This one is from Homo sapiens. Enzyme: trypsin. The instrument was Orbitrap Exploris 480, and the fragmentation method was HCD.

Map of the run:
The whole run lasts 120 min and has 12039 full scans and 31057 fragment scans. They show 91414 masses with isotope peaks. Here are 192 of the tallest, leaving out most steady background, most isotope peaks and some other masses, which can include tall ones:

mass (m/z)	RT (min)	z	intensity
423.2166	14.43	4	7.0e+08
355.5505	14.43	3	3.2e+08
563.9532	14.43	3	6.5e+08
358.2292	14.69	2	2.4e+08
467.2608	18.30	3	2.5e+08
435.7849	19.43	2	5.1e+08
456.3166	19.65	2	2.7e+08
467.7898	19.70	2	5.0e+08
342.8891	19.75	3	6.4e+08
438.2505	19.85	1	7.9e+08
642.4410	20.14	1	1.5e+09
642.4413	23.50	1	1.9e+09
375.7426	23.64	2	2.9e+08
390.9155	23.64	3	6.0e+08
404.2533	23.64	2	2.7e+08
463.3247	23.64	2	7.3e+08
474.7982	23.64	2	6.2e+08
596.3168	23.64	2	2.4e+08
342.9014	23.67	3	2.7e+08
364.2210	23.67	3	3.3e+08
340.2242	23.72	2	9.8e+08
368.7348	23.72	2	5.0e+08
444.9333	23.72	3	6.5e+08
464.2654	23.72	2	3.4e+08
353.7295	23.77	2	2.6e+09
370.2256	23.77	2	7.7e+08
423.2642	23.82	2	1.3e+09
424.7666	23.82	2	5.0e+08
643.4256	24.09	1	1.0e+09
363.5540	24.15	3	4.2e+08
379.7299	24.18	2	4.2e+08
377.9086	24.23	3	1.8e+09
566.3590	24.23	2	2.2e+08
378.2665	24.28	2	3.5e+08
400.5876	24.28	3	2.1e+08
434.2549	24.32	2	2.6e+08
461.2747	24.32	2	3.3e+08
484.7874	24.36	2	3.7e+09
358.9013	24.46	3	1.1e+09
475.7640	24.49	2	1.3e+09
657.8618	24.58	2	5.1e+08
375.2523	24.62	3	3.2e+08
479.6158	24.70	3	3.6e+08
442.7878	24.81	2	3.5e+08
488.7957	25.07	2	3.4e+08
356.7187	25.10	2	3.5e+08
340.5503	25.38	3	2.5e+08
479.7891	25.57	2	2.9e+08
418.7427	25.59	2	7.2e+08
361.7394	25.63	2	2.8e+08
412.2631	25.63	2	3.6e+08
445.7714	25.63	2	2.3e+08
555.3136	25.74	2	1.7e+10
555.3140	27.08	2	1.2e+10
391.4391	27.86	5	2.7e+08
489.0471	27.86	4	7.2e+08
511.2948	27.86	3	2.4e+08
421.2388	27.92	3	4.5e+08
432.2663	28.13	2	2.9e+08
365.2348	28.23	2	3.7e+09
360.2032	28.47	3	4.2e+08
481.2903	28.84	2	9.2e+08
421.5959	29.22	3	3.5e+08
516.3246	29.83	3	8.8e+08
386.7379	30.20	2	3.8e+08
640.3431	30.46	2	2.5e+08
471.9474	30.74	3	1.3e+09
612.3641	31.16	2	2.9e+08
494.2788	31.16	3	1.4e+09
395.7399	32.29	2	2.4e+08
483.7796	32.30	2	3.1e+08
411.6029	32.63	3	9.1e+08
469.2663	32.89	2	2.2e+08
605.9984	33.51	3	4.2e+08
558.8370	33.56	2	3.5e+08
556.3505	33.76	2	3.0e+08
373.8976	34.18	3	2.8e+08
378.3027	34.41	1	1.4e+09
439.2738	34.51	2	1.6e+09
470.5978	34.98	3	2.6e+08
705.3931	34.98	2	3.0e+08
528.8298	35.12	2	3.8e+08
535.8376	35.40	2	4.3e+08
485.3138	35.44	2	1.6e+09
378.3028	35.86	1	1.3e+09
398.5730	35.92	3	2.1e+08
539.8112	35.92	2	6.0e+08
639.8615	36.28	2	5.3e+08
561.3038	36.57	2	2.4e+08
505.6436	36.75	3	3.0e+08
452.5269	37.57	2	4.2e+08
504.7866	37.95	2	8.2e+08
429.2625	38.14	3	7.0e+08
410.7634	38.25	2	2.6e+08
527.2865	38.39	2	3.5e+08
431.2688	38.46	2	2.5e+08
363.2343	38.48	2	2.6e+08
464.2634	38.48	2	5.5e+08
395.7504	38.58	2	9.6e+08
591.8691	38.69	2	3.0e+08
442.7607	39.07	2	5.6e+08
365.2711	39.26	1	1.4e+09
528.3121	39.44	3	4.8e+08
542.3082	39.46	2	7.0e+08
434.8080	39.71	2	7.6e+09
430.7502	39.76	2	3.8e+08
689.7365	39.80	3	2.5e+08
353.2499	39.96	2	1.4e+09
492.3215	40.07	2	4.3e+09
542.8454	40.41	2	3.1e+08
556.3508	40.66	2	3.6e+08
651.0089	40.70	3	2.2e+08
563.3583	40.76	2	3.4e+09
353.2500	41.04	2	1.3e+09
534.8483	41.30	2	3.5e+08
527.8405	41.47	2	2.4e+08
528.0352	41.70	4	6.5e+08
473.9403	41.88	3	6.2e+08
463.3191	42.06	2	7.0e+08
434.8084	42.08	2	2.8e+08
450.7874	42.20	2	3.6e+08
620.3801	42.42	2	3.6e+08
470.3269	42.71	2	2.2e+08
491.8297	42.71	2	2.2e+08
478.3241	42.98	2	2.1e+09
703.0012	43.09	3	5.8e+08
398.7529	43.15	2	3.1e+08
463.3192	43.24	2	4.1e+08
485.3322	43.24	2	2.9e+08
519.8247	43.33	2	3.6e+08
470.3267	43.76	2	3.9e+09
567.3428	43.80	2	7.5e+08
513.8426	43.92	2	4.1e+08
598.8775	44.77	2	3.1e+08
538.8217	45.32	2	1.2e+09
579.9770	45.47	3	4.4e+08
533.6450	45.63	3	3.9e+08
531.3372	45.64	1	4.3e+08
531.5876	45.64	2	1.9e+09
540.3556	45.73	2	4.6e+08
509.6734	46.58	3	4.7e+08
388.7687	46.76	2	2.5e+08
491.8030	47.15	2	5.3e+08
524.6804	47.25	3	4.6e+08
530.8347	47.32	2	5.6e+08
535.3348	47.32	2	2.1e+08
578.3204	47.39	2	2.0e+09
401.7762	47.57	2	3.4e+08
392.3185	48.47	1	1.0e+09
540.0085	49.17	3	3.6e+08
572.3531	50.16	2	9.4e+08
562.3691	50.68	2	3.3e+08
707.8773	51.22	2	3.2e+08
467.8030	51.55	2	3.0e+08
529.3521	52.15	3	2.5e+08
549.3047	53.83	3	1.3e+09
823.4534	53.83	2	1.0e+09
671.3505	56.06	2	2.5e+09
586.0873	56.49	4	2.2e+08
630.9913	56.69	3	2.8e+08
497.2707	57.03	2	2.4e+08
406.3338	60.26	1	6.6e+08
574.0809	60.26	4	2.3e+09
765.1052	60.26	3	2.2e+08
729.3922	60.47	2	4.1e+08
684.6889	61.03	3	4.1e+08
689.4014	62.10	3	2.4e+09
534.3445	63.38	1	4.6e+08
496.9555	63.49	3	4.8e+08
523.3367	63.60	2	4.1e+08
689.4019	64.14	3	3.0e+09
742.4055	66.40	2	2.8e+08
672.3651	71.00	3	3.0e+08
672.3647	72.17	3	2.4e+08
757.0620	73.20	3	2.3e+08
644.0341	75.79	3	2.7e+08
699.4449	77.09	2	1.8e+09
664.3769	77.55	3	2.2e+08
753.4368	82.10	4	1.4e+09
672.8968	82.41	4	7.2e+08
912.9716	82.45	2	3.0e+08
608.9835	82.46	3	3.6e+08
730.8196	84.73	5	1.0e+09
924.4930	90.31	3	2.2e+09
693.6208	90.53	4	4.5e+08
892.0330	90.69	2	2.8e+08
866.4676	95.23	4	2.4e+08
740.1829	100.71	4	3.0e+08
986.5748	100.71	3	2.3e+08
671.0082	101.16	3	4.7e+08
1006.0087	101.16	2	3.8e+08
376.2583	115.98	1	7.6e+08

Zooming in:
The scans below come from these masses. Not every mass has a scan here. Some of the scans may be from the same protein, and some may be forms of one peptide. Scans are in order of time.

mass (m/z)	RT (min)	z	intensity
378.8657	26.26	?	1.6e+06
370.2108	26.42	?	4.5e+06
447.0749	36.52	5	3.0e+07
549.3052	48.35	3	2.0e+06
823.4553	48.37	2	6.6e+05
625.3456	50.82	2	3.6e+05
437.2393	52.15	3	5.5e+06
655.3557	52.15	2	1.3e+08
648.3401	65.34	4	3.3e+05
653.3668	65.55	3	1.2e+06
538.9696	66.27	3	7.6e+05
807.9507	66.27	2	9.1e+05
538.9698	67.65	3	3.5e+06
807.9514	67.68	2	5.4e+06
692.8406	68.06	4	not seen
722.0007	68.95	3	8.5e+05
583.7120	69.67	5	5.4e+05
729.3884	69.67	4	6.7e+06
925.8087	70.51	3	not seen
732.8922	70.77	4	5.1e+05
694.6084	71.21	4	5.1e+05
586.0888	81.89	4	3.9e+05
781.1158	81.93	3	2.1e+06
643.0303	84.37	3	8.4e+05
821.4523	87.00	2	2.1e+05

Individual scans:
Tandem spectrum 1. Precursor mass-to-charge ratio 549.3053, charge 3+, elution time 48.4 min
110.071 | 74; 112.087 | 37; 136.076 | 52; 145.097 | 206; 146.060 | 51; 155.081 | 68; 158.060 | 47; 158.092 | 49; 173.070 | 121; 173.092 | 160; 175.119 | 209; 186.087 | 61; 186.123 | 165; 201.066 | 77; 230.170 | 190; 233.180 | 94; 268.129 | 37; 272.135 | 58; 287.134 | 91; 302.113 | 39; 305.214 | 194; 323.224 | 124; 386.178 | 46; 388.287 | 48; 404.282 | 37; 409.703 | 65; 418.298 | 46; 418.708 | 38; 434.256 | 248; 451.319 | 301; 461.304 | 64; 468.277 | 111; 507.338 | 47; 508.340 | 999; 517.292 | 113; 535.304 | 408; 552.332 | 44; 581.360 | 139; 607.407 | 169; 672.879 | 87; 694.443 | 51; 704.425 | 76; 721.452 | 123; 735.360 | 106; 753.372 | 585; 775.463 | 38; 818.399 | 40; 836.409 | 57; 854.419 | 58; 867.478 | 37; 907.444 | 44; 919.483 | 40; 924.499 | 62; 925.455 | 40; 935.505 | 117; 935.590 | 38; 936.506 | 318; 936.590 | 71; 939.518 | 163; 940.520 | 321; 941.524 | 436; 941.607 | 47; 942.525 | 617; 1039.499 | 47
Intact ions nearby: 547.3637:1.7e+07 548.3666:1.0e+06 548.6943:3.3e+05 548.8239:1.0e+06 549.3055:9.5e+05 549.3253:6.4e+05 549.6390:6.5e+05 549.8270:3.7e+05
Proposed sequence: [TMTpro]-ETW[Dioxidation]TANVGK[TMTpro] (prob. 0.90)
From: Prothrombin (F2, P00734)
Fragment matches: 287.134 [int(TAN)] | 305.214 [whole tag] | 434.256 [b1] | 451.319 [y1] | 508.340 [y2] | 517.292 [b2-18] | 535.304 [b2] | 607.407 [y3] | 704.425 [y4-17] | 721.452 [y4] | 735.360 [b3-18] | 753.372 [b3] | 775.463 [y5-17] | 836.409 [b4-18] | 854.419 [b4] | 907.444 [b5-18] | 925.455 [b5] | 1039.499 [b6]

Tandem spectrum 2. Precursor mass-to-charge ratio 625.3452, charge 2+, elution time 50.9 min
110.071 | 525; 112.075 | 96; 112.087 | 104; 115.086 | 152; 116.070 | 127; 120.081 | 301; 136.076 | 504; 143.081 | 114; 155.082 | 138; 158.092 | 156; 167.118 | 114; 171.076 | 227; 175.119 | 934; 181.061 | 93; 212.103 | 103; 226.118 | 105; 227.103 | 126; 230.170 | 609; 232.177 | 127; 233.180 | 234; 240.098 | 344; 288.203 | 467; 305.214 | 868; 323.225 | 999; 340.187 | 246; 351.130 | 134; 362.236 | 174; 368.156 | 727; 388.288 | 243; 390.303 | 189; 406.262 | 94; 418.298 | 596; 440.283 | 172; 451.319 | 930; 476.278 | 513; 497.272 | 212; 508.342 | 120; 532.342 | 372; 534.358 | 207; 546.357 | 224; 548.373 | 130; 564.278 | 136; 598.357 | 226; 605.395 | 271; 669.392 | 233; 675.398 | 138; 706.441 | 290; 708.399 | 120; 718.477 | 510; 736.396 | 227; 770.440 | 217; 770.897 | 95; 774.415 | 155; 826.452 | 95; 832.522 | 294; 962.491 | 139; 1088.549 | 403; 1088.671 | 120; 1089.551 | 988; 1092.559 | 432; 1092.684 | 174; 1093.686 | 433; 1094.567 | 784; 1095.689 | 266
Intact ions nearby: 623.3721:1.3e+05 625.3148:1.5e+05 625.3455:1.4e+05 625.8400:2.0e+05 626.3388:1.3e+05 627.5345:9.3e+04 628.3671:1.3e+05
Proposed sequence: [TMTpro]-GNPYPELR (prob. 0.98)
From: Intercellular adhesion molecule 3 (ICAM3, P32942)
Fragment matches: 112.087 [imm(R-17)] | 136.076 [imm(Y)] | 158.092 [y1-17] | 175.119 [y1] | 288.203 [y2] | 305.214 [whole tag] | 362.236 [b1] | 476.278 [b2] | 497.272 [y4-17] | 708.399 [a4] | 736.396 [b4] | 774.415 [y6] | 962.491 [b6]

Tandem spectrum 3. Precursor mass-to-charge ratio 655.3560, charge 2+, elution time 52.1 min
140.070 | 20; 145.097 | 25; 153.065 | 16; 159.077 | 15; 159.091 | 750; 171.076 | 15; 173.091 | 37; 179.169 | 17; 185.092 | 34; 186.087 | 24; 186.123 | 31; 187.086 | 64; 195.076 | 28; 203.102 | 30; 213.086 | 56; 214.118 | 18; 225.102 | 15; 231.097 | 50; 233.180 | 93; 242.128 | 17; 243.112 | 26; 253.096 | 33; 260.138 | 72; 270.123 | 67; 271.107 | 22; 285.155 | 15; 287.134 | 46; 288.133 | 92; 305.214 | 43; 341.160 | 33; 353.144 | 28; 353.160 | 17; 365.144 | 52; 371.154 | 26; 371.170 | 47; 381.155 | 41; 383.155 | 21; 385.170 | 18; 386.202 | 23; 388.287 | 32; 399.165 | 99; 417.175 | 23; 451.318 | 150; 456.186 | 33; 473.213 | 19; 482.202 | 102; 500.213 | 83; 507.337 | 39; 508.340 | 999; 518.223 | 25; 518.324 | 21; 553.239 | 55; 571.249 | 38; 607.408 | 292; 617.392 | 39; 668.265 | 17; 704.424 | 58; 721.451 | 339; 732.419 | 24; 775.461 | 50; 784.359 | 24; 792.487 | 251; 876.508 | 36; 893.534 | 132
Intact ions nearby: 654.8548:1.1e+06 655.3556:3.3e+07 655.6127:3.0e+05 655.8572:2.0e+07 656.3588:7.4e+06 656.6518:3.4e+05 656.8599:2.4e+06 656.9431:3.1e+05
Relative to scan 1, the neutral mass is about 336.20 Da lighter. The peaks in common include that scan's y1, y2, y3 and y4. Moved by the same mass: that scan's b3 to 417.175, b4 to 518.223.
Proposed sequence: ETWTANVGK[TMTpro] (prob. 0.99)
From: Prothrombin (F2, P00734)
Fragment matches: 145.097 [int(TA-28)] | 159.091 [imm(W)] | 173.091 [int(TA)] | 186.087 [int(AN)] | 186.123 [int(NV-28)] | 203.102 [a2] | 213.086 [b2-18] | 214.118 [int(NV)] | 231.097 [b2] | 260.138 [int(TW-28)] | 270.123 [int(TW-18)] | 285.155 [int(ANV)] | 287.134 [int(TAN)] | 288.133 [int(TW)] | 305.214 [whole tag] | 386.202 [int(TANV)] | 399.165 [b3-18] | 417.175 [b3] | 451.318 [y1] | 473.213 [int(WTAN)] | 500.213 [b4-18] | 508.340 [y2] | 518.223 [b4] | 571.249 [b5-18] | 607.408 [y3] | 704.424 [y4-17] | 721.451 [y4] | 775.461 [y5-17] | 784.359 [b7-18] | 792.487 [y5] | 876.508 [y6-17] | 893.534 [y6]

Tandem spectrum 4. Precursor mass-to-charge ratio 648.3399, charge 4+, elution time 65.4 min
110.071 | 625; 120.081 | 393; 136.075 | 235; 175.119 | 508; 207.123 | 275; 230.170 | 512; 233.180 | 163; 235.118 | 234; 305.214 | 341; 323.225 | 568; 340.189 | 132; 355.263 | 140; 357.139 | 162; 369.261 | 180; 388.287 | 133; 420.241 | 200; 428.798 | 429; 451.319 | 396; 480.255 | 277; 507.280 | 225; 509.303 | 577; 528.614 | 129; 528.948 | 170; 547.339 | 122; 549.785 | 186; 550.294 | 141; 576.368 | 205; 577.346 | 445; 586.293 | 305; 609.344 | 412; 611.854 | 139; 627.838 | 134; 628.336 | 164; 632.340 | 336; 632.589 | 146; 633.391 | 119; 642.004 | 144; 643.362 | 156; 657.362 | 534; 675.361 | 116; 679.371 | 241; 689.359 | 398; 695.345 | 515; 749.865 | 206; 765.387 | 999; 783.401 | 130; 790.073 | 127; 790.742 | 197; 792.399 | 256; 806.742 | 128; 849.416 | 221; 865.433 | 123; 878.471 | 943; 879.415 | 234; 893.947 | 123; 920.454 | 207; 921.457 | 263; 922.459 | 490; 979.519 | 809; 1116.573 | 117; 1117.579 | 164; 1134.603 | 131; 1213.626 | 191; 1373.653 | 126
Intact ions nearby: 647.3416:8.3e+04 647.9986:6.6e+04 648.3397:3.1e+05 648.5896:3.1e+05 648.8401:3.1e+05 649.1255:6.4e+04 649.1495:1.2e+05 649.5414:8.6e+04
Proposed sequence: [TMTpro]-K[TMTpro]FM[Oxidation]ADC[Carbamidomethyl]PHTIGVEFGTR (prob. 0.99)
From: Ras-related protein Rab-14 (RAB14, P61106)
Fragment matches: 110.071 [imm(H)] | 120.081 [imm(F)] | 175.119 [y1] | 305.214 [whole tag] | 369.261 [b1^2] | 480.255 [y4] | 549.785 [y10-18^2] | 609.344 [b5^2] | 628.336 [b11^3] | 632.340 [prec-64^4] | 632.589 [prec-64^4 13C] | 689.359 [b6^2] | 765.387 [y7] | 878.471 [y8] | 979.519 [y9] | 1116.573 [y10] | 1213.626 [y11] | 1373.653 [y12]

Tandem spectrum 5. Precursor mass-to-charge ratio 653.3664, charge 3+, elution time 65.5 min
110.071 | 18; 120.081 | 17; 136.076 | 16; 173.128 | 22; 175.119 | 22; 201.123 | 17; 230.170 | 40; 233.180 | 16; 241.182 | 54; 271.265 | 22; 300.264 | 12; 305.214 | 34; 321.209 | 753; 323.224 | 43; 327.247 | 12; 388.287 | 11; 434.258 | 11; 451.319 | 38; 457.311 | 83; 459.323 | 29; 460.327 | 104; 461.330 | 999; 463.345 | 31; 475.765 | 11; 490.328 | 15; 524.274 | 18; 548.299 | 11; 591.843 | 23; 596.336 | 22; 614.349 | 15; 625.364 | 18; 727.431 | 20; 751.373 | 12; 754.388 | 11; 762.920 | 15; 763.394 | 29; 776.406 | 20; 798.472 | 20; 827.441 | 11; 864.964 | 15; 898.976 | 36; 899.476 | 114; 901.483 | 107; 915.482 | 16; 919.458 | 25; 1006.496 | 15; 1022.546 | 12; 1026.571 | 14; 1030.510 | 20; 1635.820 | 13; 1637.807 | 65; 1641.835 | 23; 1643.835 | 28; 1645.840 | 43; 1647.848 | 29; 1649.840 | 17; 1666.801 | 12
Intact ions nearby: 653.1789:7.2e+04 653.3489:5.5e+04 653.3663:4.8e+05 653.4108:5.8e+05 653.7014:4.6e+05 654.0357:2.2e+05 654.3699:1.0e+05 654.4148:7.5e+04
Proposed sequence: [TMTpro]-ENLDRDIALM[Dioxidation]K[TMTpro] (prob. 0.40)
From: Prothrombin (F2, P00734), if the peptide is right
Fragment matches: 305.214 [whole tag] | 434.258 [b1] | 451.319 [y1] | 524.274 [b6^2] | 548.299 [b2] | 591.843 [y7^2] | 596.336 [y2-18] | 614.349 [y2] | 727.431 [y3] | 754.388 [b10^2] | 762.920 [y10^2] | 776.406 [b4] | 798.472 [y4] | 915.482 [b5-17] | 1026.571 [y6] | 1030.510 [b6-17]

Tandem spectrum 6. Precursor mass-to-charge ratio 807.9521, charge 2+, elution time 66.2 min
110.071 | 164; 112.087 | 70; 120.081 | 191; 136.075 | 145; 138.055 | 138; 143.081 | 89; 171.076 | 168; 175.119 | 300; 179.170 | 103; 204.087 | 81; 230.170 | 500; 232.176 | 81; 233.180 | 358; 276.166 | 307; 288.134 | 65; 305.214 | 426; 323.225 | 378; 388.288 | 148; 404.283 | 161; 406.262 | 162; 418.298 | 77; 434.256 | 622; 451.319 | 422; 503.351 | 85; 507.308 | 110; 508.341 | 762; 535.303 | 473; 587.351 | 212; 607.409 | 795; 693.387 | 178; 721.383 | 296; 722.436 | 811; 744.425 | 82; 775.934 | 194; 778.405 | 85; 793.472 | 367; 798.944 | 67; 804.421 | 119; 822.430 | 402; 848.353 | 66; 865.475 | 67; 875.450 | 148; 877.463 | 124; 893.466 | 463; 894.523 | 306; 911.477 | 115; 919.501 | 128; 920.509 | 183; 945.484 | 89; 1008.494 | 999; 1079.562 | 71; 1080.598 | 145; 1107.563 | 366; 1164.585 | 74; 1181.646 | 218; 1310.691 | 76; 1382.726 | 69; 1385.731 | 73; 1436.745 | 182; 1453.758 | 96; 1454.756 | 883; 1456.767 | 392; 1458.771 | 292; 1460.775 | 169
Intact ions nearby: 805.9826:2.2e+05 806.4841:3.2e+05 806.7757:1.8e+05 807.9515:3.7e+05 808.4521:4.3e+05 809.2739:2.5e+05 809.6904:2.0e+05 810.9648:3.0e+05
Relative to scan 3, the neutral mass is about 305.19 Da heavier. The peaks in common include scan 3's y1, y2 and y3.
Proposed sequence: [TMTpro]-ETWTAN[Deamidated]VGK[TMTpro] (prob. 0.99)
From: Prothrombin (F2, P00734)
Fragment matches: 288.134 [int(TW)] | 305.214 [whole tag] | 406.262 [a1] | 434.256 [b1] | 451.319 [y1] | 507.308 [a2] | 508.341 [y2] | 535.303 [b2] | 607.409 [y3] | 693.387 [a3] | 721.383 [b3] | 722.436 [y4] | 793.472 [y5] | 798.944 [prec-18^2] | 804.421 [b4-18] | 822.430 [b4] | 865.475 [a5] | 875.450 [b5-18] | 893.466 [b5] | 894.523 [y6] | 1008.494 [b6] | 1079.562 [a7] | 1080.598 [y7] | 1107.563 [b7] | 1164.585 [b8] | 1181.646 [y8]

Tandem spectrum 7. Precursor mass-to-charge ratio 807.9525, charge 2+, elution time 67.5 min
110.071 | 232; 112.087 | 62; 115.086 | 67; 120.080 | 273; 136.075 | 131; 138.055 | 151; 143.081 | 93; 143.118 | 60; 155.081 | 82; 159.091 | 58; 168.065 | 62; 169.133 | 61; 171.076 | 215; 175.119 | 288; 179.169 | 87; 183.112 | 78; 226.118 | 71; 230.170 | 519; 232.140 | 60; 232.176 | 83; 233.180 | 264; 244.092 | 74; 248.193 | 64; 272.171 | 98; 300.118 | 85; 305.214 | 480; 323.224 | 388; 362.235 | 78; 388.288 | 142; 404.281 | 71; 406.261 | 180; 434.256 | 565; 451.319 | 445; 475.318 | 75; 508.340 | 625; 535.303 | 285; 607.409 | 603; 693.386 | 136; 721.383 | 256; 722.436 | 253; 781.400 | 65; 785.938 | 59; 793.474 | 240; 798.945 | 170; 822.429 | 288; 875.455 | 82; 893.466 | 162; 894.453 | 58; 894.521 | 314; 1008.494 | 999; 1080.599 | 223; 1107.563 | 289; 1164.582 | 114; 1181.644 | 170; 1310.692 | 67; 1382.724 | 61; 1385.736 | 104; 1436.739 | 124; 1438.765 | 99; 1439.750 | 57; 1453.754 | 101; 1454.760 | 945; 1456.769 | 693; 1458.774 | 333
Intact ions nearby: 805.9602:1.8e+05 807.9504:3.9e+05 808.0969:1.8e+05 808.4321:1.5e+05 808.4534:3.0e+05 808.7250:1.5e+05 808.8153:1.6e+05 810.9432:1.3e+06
Same precursor as scan 6. Shared peaks include scan 6's y1, y2, y3, y4, y5, y6, y7 and y8.
Proposed sequence: [TMTpro]-ETWTAN[Deamidated]VGK[TMTpro] (prob. 0.99)
From: Prothrombin (F2, P00734)
Fragment matches: 159.091 [imm(W)] | 305.214 [whole tag] | 406.261 [a1] | 434.256 [b1] | 451.319 [y1] | 508.340 [y2] | 535.303 [b2] | 607.409 [y3] | 693.386 [a3] | 721.383 [b3] | 722.436 [y4] | 793.474 [y5] | 798.945 [prec-18^2] | 822.429 [b4] | 875.455 [b5-18] | 893.466 [b5] | 894.521 [y6] | 1008.494 [b6] | 1080.599 [y7] | 1107.563 [b7] | 1164.582 [b8] | 1181.644 [y8]

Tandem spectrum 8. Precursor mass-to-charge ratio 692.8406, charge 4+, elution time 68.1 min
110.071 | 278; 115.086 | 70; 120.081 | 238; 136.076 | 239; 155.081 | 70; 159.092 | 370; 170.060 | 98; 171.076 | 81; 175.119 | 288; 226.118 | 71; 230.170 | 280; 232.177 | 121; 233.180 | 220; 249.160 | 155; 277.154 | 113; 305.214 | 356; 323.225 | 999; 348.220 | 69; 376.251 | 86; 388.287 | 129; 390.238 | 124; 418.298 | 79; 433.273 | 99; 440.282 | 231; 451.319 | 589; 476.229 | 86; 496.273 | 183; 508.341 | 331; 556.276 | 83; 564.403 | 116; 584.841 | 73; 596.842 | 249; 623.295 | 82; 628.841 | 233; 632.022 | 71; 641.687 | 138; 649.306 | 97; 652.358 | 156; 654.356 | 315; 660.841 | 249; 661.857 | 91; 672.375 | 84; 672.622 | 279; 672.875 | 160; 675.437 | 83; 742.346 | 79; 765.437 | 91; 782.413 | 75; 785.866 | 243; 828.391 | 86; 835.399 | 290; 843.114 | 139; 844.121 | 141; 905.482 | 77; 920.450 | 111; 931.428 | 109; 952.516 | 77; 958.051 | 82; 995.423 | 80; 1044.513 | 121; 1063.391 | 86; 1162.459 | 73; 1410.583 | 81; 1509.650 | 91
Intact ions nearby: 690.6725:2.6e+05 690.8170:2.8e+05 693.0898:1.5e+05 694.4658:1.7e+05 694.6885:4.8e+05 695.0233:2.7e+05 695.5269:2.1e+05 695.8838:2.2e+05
Proposed sequence: [TMTpro]-WYQM[Oxidation]GIVSWGEGC[Carbamidomethyl]DRDGK[TMTpro] (prob. 0.99)
From: Prothrombin (F2, P00734)
Fragment matches: 136.076 [imm(Y)] | 159.092 [imm(W)] | 305.214 [whole tag] | 390.238 [y4^2] | 451.319 [y1] | 508.341 [y2] | 556.276 [y7^2] | 649.306 [y9^2] | 654.356 [b2] | 742.346 [y10^2] | 782.413 [b3] | 785.866 [y11^2] | 835.399 [y12^2] | 920.450 [y14^2]

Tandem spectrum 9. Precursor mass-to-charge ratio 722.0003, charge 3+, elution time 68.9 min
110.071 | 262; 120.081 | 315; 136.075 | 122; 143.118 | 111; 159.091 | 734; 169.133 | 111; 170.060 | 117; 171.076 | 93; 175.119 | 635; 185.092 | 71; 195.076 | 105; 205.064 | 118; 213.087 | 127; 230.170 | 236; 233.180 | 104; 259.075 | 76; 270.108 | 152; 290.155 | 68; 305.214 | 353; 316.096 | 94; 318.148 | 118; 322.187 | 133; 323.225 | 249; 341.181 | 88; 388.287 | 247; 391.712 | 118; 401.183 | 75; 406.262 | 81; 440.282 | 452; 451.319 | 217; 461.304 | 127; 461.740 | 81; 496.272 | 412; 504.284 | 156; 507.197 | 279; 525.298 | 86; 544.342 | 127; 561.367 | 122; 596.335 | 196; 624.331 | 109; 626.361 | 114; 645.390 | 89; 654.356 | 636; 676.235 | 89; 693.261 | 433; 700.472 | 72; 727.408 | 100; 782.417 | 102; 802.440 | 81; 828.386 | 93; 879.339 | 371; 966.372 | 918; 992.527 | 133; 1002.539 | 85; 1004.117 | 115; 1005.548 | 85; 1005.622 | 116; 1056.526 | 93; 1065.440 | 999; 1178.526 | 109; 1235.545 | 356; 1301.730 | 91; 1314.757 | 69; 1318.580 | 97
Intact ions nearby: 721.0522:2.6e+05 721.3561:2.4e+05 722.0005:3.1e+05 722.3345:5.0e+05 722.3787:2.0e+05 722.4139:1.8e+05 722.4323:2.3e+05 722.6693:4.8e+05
Proposed sequence: [TMTpro]-WYQM[Oxidation]GIVSWGEGC[Carbamidomethyl]DR (prob. 0.99)
From: Prothrombin (F2, P00734)
Fragment matches: 136.075 [imm(Y)] | 159.091 [imm(W)] | 175.119 [y1] | 205.064 [int(M[Oxidation]G)] | 305.214 [whole tag] | 318.148 [int(M[Oxidation]GI)] | 507.197 [y4] | 626.361 [a2] | 654.356 [b2] | 676.235 [y6-17] | 693.261 [y6] | 782.417 [b3] | 879.339 [y7] | 966.372 [y8] | 1065.440 [y9] | 1178.526 [y10] | 1235.545 [y11] | 1318.580 [y12-64]

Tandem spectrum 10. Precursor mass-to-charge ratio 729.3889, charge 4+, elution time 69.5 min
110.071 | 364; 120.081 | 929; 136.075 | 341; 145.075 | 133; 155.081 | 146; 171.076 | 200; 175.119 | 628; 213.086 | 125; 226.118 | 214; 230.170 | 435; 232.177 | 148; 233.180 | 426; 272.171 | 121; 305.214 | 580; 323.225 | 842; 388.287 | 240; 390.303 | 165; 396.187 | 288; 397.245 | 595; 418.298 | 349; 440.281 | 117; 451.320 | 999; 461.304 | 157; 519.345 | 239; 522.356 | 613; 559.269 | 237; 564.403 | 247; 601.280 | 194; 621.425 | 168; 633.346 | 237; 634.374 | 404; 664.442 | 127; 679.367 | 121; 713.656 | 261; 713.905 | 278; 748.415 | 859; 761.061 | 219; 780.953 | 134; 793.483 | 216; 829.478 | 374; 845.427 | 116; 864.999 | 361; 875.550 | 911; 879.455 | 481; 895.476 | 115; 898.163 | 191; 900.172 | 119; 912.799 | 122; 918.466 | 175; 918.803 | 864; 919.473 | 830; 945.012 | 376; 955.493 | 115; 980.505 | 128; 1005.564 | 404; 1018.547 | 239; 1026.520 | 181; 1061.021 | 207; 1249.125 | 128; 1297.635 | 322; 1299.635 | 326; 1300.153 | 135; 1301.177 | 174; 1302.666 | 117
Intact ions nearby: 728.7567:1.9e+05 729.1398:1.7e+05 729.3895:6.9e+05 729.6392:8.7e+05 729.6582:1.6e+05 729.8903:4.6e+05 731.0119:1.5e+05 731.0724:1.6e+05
Proposed sequence: [TMTpro]-ITDNMFC[Carbamidomethyl]AGYK[TMTpro]PDEGK[TMTpro]R (prob. 0.99)
From: Prothrombin (F2, P00734)
Fragment matches: 120.081 [imm(F)] | 136.075 [imm(Y)] | 175.119 [y1] | 305.214 [whole tag] | 390.303 [a1] | 397.245 [y4^2] | 418.298 [b1] | 519.345 [b2] | 634.374 [b3] | 664.442 [y3] | 679.367 [y12^3] | 748.415 [b4] | 761.061 [y14^3] | 793.483 [y4] | 829.478 [y9^2] | 864.999 [y10^2] | 879.455 [b5] | 945.012 [y11^2] | 955.493 [b11^2] | 1005.564 [y6] | 1018.547 [y12^2] | 1026.520 [b6] | 1249.125 [y16^2]

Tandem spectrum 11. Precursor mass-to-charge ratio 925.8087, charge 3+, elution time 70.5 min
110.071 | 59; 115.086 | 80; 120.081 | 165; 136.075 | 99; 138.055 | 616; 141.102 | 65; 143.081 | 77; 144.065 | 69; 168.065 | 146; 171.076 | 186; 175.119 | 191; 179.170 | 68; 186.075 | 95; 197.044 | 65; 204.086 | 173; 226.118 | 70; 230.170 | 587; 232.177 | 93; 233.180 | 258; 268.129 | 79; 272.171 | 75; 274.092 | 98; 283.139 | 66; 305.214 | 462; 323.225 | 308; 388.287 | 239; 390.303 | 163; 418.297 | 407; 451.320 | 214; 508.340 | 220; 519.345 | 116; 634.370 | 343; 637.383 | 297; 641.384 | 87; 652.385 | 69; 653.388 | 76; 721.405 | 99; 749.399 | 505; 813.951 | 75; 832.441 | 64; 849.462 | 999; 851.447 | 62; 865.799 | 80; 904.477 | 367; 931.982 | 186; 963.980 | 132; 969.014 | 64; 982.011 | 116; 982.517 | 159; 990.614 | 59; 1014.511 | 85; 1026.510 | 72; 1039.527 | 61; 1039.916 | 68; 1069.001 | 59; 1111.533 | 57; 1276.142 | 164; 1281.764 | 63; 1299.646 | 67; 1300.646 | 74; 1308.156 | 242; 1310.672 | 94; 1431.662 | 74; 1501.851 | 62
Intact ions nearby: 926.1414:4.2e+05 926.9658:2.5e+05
Against scan 10, this peptide measures about 139.12 Da lighter. The peaks in common include scan 10's b1, b2 and b3.
Proposed sequence: [TMTpro]-ITDN[Deamidated]M[Oxidation]FC[Carbamidomethyl]AGYK[TMTpro]PDEGK[TMTpro] (prob. 0.99)
From: Prothrombin (F2, P00734)
Fragment matches: 120.081 [imm(F)] | 136.075 [imm(Y)] | 305.214 [whole tag] | 390.303 [a1] | 418.297 [b1] | 451.320 [y1] | 508.340 [y2] | 519.345 [b2] | 634.370 [b3] | 637.383 [y3] | 641.384 [y6^2] | 653.388 [int(GYK[TMTpro])] | 721.405 [a4] | 749.399 [b4] | 832.441 [y5-17] | 849.462 [y5] | 904.477 [prec-64^3] | 931.982 [y11-17^2] | 963.980 [b11^2] | 1281.764 [y6] | 1501.851 [y8]

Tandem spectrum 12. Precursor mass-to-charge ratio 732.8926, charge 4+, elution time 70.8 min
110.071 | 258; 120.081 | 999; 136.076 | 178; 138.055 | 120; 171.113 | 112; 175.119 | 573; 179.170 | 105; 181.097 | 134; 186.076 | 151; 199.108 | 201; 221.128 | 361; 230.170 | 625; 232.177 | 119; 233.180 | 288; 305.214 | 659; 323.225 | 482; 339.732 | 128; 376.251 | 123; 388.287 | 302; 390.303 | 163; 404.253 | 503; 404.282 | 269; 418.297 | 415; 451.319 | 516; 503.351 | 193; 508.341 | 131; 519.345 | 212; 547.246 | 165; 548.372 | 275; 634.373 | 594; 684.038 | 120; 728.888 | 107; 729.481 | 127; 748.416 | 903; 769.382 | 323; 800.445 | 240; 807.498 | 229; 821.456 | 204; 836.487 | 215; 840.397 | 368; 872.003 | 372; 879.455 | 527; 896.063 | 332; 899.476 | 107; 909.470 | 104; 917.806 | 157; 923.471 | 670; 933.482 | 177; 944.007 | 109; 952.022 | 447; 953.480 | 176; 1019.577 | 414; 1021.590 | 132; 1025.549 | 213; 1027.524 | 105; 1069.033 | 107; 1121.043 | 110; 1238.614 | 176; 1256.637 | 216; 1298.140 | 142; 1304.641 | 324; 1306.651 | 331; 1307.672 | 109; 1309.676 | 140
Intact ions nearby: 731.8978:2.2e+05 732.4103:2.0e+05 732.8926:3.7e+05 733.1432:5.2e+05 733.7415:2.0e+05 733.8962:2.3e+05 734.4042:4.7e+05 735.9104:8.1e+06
Against scan 10, this peptide measures about 14.01 Da heavier. Shared peaks include that scan's b1, b2, b3, b4, b5 and y1. Moved by the same mass, divided by the ion's charge: scan 10's y4 to 807.498, y4^2 to 404.253, y6 to 1019.577, y9^2 to 836.487, y10^2 to 872.003.
Proposed sequence: [TMTpro]-ITDNMFC[Carbamidomethyl]AGYK[TMTpro]PDE[Methyl]GK[TMTpro]R (prob. 0.75)
From: Prothrombin (F2, P00734), if the peptide is right
Fragment matches: 120.081 [imm(F)] | 136.076 [imm(Y)] | 175.119 [y1] | 305.214 [whole tag] | 390.303 [a1] | 404.253 [y4^2] | 418.297 [b1] | 519.345 [b2] | 634.373 [b3] | 684.038 [y12^3] | 748.416 [b4] | 807.498 [y4] | 836.487 [y9^2] | 872.003 [y10^2] | 879.455 [b5] | 952.022 [y11^2] | 1019.577 [y6] | 1025.549 [y12^2]

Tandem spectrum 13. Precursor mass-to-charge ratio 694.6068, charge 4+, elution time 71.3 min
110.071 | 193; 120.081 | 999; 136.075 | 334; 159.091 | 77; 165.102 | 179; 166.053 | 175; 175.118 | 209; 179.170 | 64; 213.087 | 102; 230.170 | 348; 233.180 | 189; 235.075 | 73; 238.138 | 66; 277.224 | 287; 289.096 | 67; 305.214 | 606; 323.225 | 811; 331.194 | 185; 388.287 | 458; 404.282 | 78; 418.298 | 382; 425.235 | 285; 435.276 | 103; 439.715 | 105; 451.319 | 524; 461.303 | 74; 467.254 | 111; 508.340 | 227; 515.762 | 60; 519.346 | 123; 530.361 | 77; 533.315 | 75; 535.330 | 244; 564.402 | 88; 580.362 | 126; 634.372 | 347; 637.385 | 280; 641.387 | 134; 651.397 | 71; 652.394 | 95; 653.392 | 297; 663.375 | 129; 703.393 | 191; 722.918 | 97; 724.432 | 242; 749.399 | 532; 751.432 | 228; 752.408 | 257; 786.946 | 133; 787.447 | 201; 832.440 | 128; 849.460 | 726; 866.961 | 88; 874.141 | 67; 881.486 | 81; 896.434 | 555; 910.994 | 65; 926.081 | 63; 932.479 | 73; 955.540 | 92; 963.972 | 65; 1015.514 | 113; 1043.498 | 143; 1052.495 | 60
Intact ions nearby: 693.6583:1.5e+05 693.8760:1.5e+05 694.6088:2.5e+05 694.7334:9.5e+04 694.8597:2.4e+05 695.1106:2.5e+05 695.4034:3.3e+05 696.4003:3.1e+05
Same neutral mass as scan 11, in a different charge state. The peaks in common include scan 11's b3, b4, b11^2, y1, y2, y3, y5 and y6^2.
Proposed sequence: [TMTpro]-ITDN[Deamidated]M[Oxidation]FC[Carbamidomethyl]AGYK[TMTpro]PDEGK[TMTpro] (prob. 0.99)
From: Prothrombin (F2, P00734)
Fragment matches: 120.081 [imm(F)] | 136.075 [imm(Y)] | 213.087 [int(PD)] | 289.096 [int(C[Carbamidomethyl]AG)] | 305.214 [whole tag] | 418.298 [b1] | 425.235 [y5^2] | 451.319 [y1] | 508.340 [y2] | 519.346 [b2] | 530.361 [int(K[TMTpro]P)] | 634.372 [b3] | 637.385 [y3] | 641.387 [y6^2] | 653.392 [int(GYK[TMTpro])] | 722.918 [y7^2] | 724.432 [int(AGYK[TMTpro])] | 749.399 [b4] | 751.432 [y8^2] | 752.408 [y4] | 786.946 [y9^2] | 787.447 [y9^2 13C] | 832.440 [y5-17] | 849.460 [y5] | 866.961 [y10^2] | 896.434 [b5] | 963.972 [b11^2] | 1015.514 [a6] | 1043.498 [b6]

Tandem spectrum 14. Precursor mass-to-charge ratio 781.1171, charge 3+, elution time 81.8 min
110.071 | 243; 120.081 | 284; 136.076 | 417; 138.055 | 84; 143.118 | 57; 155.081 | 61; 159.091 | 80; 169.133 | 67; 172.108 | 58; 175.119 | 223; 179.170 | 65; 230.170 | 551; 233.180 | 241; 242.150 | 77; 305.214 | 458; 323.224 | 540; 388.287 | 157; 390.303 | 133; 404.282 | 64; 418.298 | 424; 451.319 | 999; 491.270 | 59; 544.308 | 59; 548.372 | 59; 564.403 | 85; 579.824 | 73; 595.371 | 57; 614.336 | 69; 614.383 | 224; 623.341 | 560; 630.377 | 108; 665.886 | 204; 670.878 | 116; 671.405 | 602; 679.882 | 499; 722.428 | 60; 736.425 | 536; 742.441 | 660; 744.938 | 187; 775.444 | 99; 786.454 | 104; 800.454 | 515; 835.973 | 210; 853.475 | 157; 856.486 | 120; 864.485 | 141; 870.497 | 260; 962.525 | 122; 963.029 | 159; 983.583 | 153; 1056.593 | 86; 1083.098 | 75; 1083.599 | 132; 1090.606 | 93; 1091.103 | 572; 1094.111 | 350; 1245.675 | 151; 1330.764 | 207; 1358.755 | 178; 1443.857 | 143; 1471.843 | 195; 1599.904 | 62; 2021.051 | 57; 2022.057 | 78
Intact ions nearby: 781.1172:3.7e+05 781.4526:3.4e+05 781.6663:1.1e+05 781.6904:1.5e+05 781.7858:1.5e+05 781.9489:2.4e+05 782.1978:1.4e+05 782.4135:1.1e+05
Proposed sequence: [TMTpro]-LPDRETAASLLQAGYK[TMTpro] (prob. 0.99)
From: Prothrombin (F2, P00734)
Fragment matches: 136.076 [imm(Y)] | 242.150 [int(LQ)] | 305.214 [whole tag] | 390.303 [a1] | 418.298 [b1] | 451.319 [y1] | 544.308 [b7^2] | 579.824 [b8^2] | 614.336 [b9-18^2] | 614.383 [y2] | 623.341 [b9^2] | 630.377 [b3] | 670.878 [b10-18^2] | 671.405 [y3] | 679.882 [b10^2] | 736.425 [b11^2] | 742.441 [y4] | 775.444 [prec-17^3] | 800.454 [b12^2] | 835.973 [b13^2] | 853.475 [y5-17] | 856.486 [y13^2] | 864.485 [b14^2] | 870.497 [y5] | 962.525 [y15^2] | 963.029 [y15^2 13C] | 983.583 [y6] | 1245.675 [b9] | 1330.764 [a10] | 1358.755 [b10] | 1443.857 [a11] | 1471.843 [b11] | 1599.904 [b12]

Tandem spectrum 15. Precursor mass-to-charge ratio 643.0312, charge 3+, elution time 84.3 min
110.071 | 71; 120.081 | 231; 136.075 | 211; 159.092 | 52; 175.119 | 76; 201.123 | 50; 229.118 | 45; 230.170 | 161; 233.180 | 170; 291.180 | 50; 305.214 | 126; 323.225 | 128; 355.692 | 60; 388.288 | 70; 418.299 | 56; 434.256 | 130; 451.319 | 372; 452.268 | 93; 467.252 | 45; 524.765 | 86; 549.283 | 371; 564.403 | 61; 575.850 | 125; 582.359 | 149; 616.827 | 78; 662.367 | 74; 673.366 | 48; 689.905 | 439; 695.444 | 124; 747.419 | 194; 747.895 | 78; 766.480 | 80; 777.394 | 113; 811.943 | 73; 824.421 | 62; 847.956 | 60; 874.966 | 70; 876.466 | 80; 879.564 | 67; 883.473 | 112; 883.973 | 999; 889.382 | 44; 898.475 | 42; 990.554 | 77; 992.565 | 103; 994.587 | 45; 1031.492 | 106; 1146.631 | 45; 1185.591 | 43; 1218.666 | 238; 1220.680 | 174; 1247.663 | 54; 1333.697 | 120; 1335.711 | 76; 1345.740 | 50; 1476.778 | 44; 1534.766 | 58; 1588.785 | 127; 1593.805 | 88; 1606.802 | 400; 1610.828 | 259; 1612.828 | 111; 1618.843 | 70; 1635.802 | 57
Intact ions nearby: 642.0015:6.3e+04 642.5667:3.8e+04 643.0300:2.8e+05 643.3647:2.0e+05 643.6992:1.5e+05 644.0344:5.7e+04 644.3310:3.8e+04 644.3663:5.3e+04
Proposed sequence: [TMTpro]-EN[Deamidated]LDRDIALMK[TMTpro] (prob. 0.99)
From: Prothrombin (F2, P00734)
Fragment matches: 305.214 [whole tag] | 434.256 [b1] | 451.319 [y1] | 467.252 [b5^2] | 524.765 [b6^2] | 549.283 [b2] | 575.850 [y7^2] | 582.359 [y2] | 616.827 [b8^2] | 662.367 [b3] | 673.366 [b9^2] | 689.905 [y9^2] | 695.444 [y3] | 747.419 [y10^2] | 766.480 [y4] | 777.394 [b4] | 879.564 [y5] | 994.587 [y6] | 1031.492 [b6-17] | 1476.778 [b10]

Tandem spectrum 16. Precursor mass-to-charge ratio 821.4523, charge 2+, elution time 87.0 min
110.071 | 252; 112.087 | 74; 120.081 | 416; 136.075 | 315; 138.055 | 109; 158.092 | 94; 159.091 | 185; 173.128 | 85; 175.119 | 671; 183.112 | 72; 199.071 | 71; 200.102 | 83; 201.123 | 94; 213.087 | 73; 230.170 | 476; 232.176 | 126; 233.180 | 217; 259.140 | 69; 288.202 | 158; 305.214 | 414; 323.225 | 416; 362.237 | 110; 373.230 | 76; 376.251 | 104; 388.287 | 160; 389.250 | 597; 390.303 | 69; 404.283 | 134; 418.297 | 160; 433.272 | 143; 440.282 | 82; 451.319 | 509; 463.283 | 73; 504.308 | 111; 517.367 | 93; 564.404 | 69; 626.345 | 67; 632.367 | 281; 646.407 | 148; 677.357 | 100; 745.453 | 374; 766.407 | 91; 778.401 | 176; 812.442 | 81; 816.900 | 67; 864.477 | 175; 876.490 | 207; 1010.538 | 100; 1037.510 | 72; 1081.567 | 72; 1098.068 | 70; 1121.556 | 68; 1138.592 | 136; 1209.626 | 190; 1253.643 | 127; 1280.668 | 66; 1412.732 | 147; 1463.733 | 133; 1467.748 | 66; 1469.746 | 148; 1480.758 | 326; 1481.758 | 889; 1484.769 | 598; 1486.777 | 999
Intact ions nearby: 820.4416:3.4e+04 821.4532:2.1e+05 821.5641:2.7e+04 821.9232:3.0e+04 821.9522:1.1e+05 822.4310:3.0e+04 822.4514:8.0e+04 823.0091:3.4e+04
Proposed sequence: [TMTpro]-GAAGALMVYDITR (prob. 0.99)
From: Ras-related protein Rab-14 (RAB14, P61106)
Fragment matches: 112.087 [imm(R-17)] | 136.075 [imm(Y)] | 158.092 [y1-17] | 175.119 [y1] | 200.102 [int(AAG)] | 259.140 [y2-17] | 305.214 [whole tag] | 362.237 [b1] | 389.250 [y3] | 433.272 [b2] | 504.308 [b3] | 632.367 [b5] | 745.453 [b6] | 766.407 [y6] | 812.442 [prec-18^2] | 876.490 [b7] | 1010.538 [y8] | 1081.567 [y9] | 1121.556 [y10-17] | 1138.592 [y10] | 1209.626 [y11] | 1253.643 [b10] | 1280.668 [y12]

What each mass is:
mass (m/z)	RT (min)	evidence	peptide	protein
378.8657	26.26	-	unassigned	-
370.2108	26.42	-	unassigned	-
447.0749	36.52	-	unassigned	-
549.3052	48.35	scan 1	[TMTpro]-ETW[Dioxidation]TANVGK[TMTpro]	F2
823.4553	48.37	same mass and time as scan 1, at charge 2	[TMTpro]-ETW[Dioxidation]TANVGK[TMTpro]	F2
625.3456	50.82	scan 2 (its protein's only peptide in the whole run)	[TMTpro]-GNPYPELR	ICAM3 (rests on one peptide)
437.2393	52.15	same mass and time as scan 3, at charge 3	ETWTANVGK[TMTpro]	F2
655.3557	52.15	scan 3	ETWTANVGK[TMTpro]	F2
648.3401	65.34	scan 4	[TMTpro]-K[TMTpro]FM[Oxidation]ADC[Carbamidomethyl]PHTIGVEFGTR	RAB14
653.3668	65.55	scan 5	[TMTpro]-ENLDRDIALM[Dioxidation]K[TMTpro] (only a guess)	F2, if the peptide is right
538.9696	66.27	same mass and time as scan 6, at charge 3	[TMTpro]-ETWTAN[Deamidated]VGK[TMTpro]	F2
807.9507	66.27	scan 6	[TMTpro]-ETWTAN[Deamidated]VGK[TMTpro]	F2
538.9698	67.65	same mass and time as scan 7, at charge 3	[TMTpro]-ETWTAN[Deamidated]VGK[TMTpro]	F2
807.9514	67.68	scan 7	[TMTpro]-ETWTAN[Deamidated]VGK[TMTpro]	F2
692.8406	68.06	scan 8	[TMTpro]-WYQM[Oxidation]GIVSWGEGC[Carbamidomethyl]DRDGK[TMTpro]	F2
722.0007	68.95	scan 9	[TMTpro]-WYQM[Oxidation]GIVSWGEGC[Carbamidomethyl]DR	F2
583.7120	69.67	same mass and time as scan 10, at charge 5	[TMTpro]-ITDNMFC[Carbamidomethyl]AGYK[TMTpro]PDEGK[TMTpro]R	F2
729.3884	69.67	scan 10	[TMTpro]-ITDNMFC[Carbamidomethyl]AGYK[TMTpro]PDEGK[TMTpro]R	F2
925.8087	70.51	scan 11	[TMTpro]-ITDN[Deamidated]M[Oxidation]FC[Carbamidomethyl]AGYK[TMTpro]PDEGK[TMTpro]	F2
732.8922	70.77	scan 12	[TMTpro]-ITDNMFC[Carbamidomethyl]AGYK[TMTpro]PDE[Methyl]GK[TMTpro]R (uncertain)	F2, if the peptide is right
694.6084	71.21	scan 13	[TMTpro]-ITDN[Deamidated]M[Oxidation]FC[Carbamidomethyl]AGYK[TMTpro]PDEGK[TMTpro]	F2
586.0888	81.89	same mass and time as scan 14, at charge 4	[TMTpro]-LPDRETAASLLQAGYK[TMTpro]	F2
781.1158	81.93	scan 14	[TMTpro]-LPDRETAASLLQAGYK[TMTpro]	F2
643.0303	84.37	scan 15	[TMTpro]-EN[Deamidated]LDRDIALMK[TMTpro]	F2
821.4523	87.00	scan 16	[TMTpro]-GAAGALMVYDITR	RAB14

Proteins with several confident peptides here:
- Scans 1, 3, 6, 7, 8, 9, 10, 11, 13, 14 and 15: 7 peptides of Prothrombin (F2, P00734). These scans cover residues 457-467, 483-498, 509-517, 544-560 and 582-599 of its 622 residues. Scans 5 and 12 may belong here too.
- Scans 4 and 16: 2 peptides of Ras-related protein Rab-14 (RAB14, P61106). These scans cover residues 35-51 and 83-95 of its 215 residues.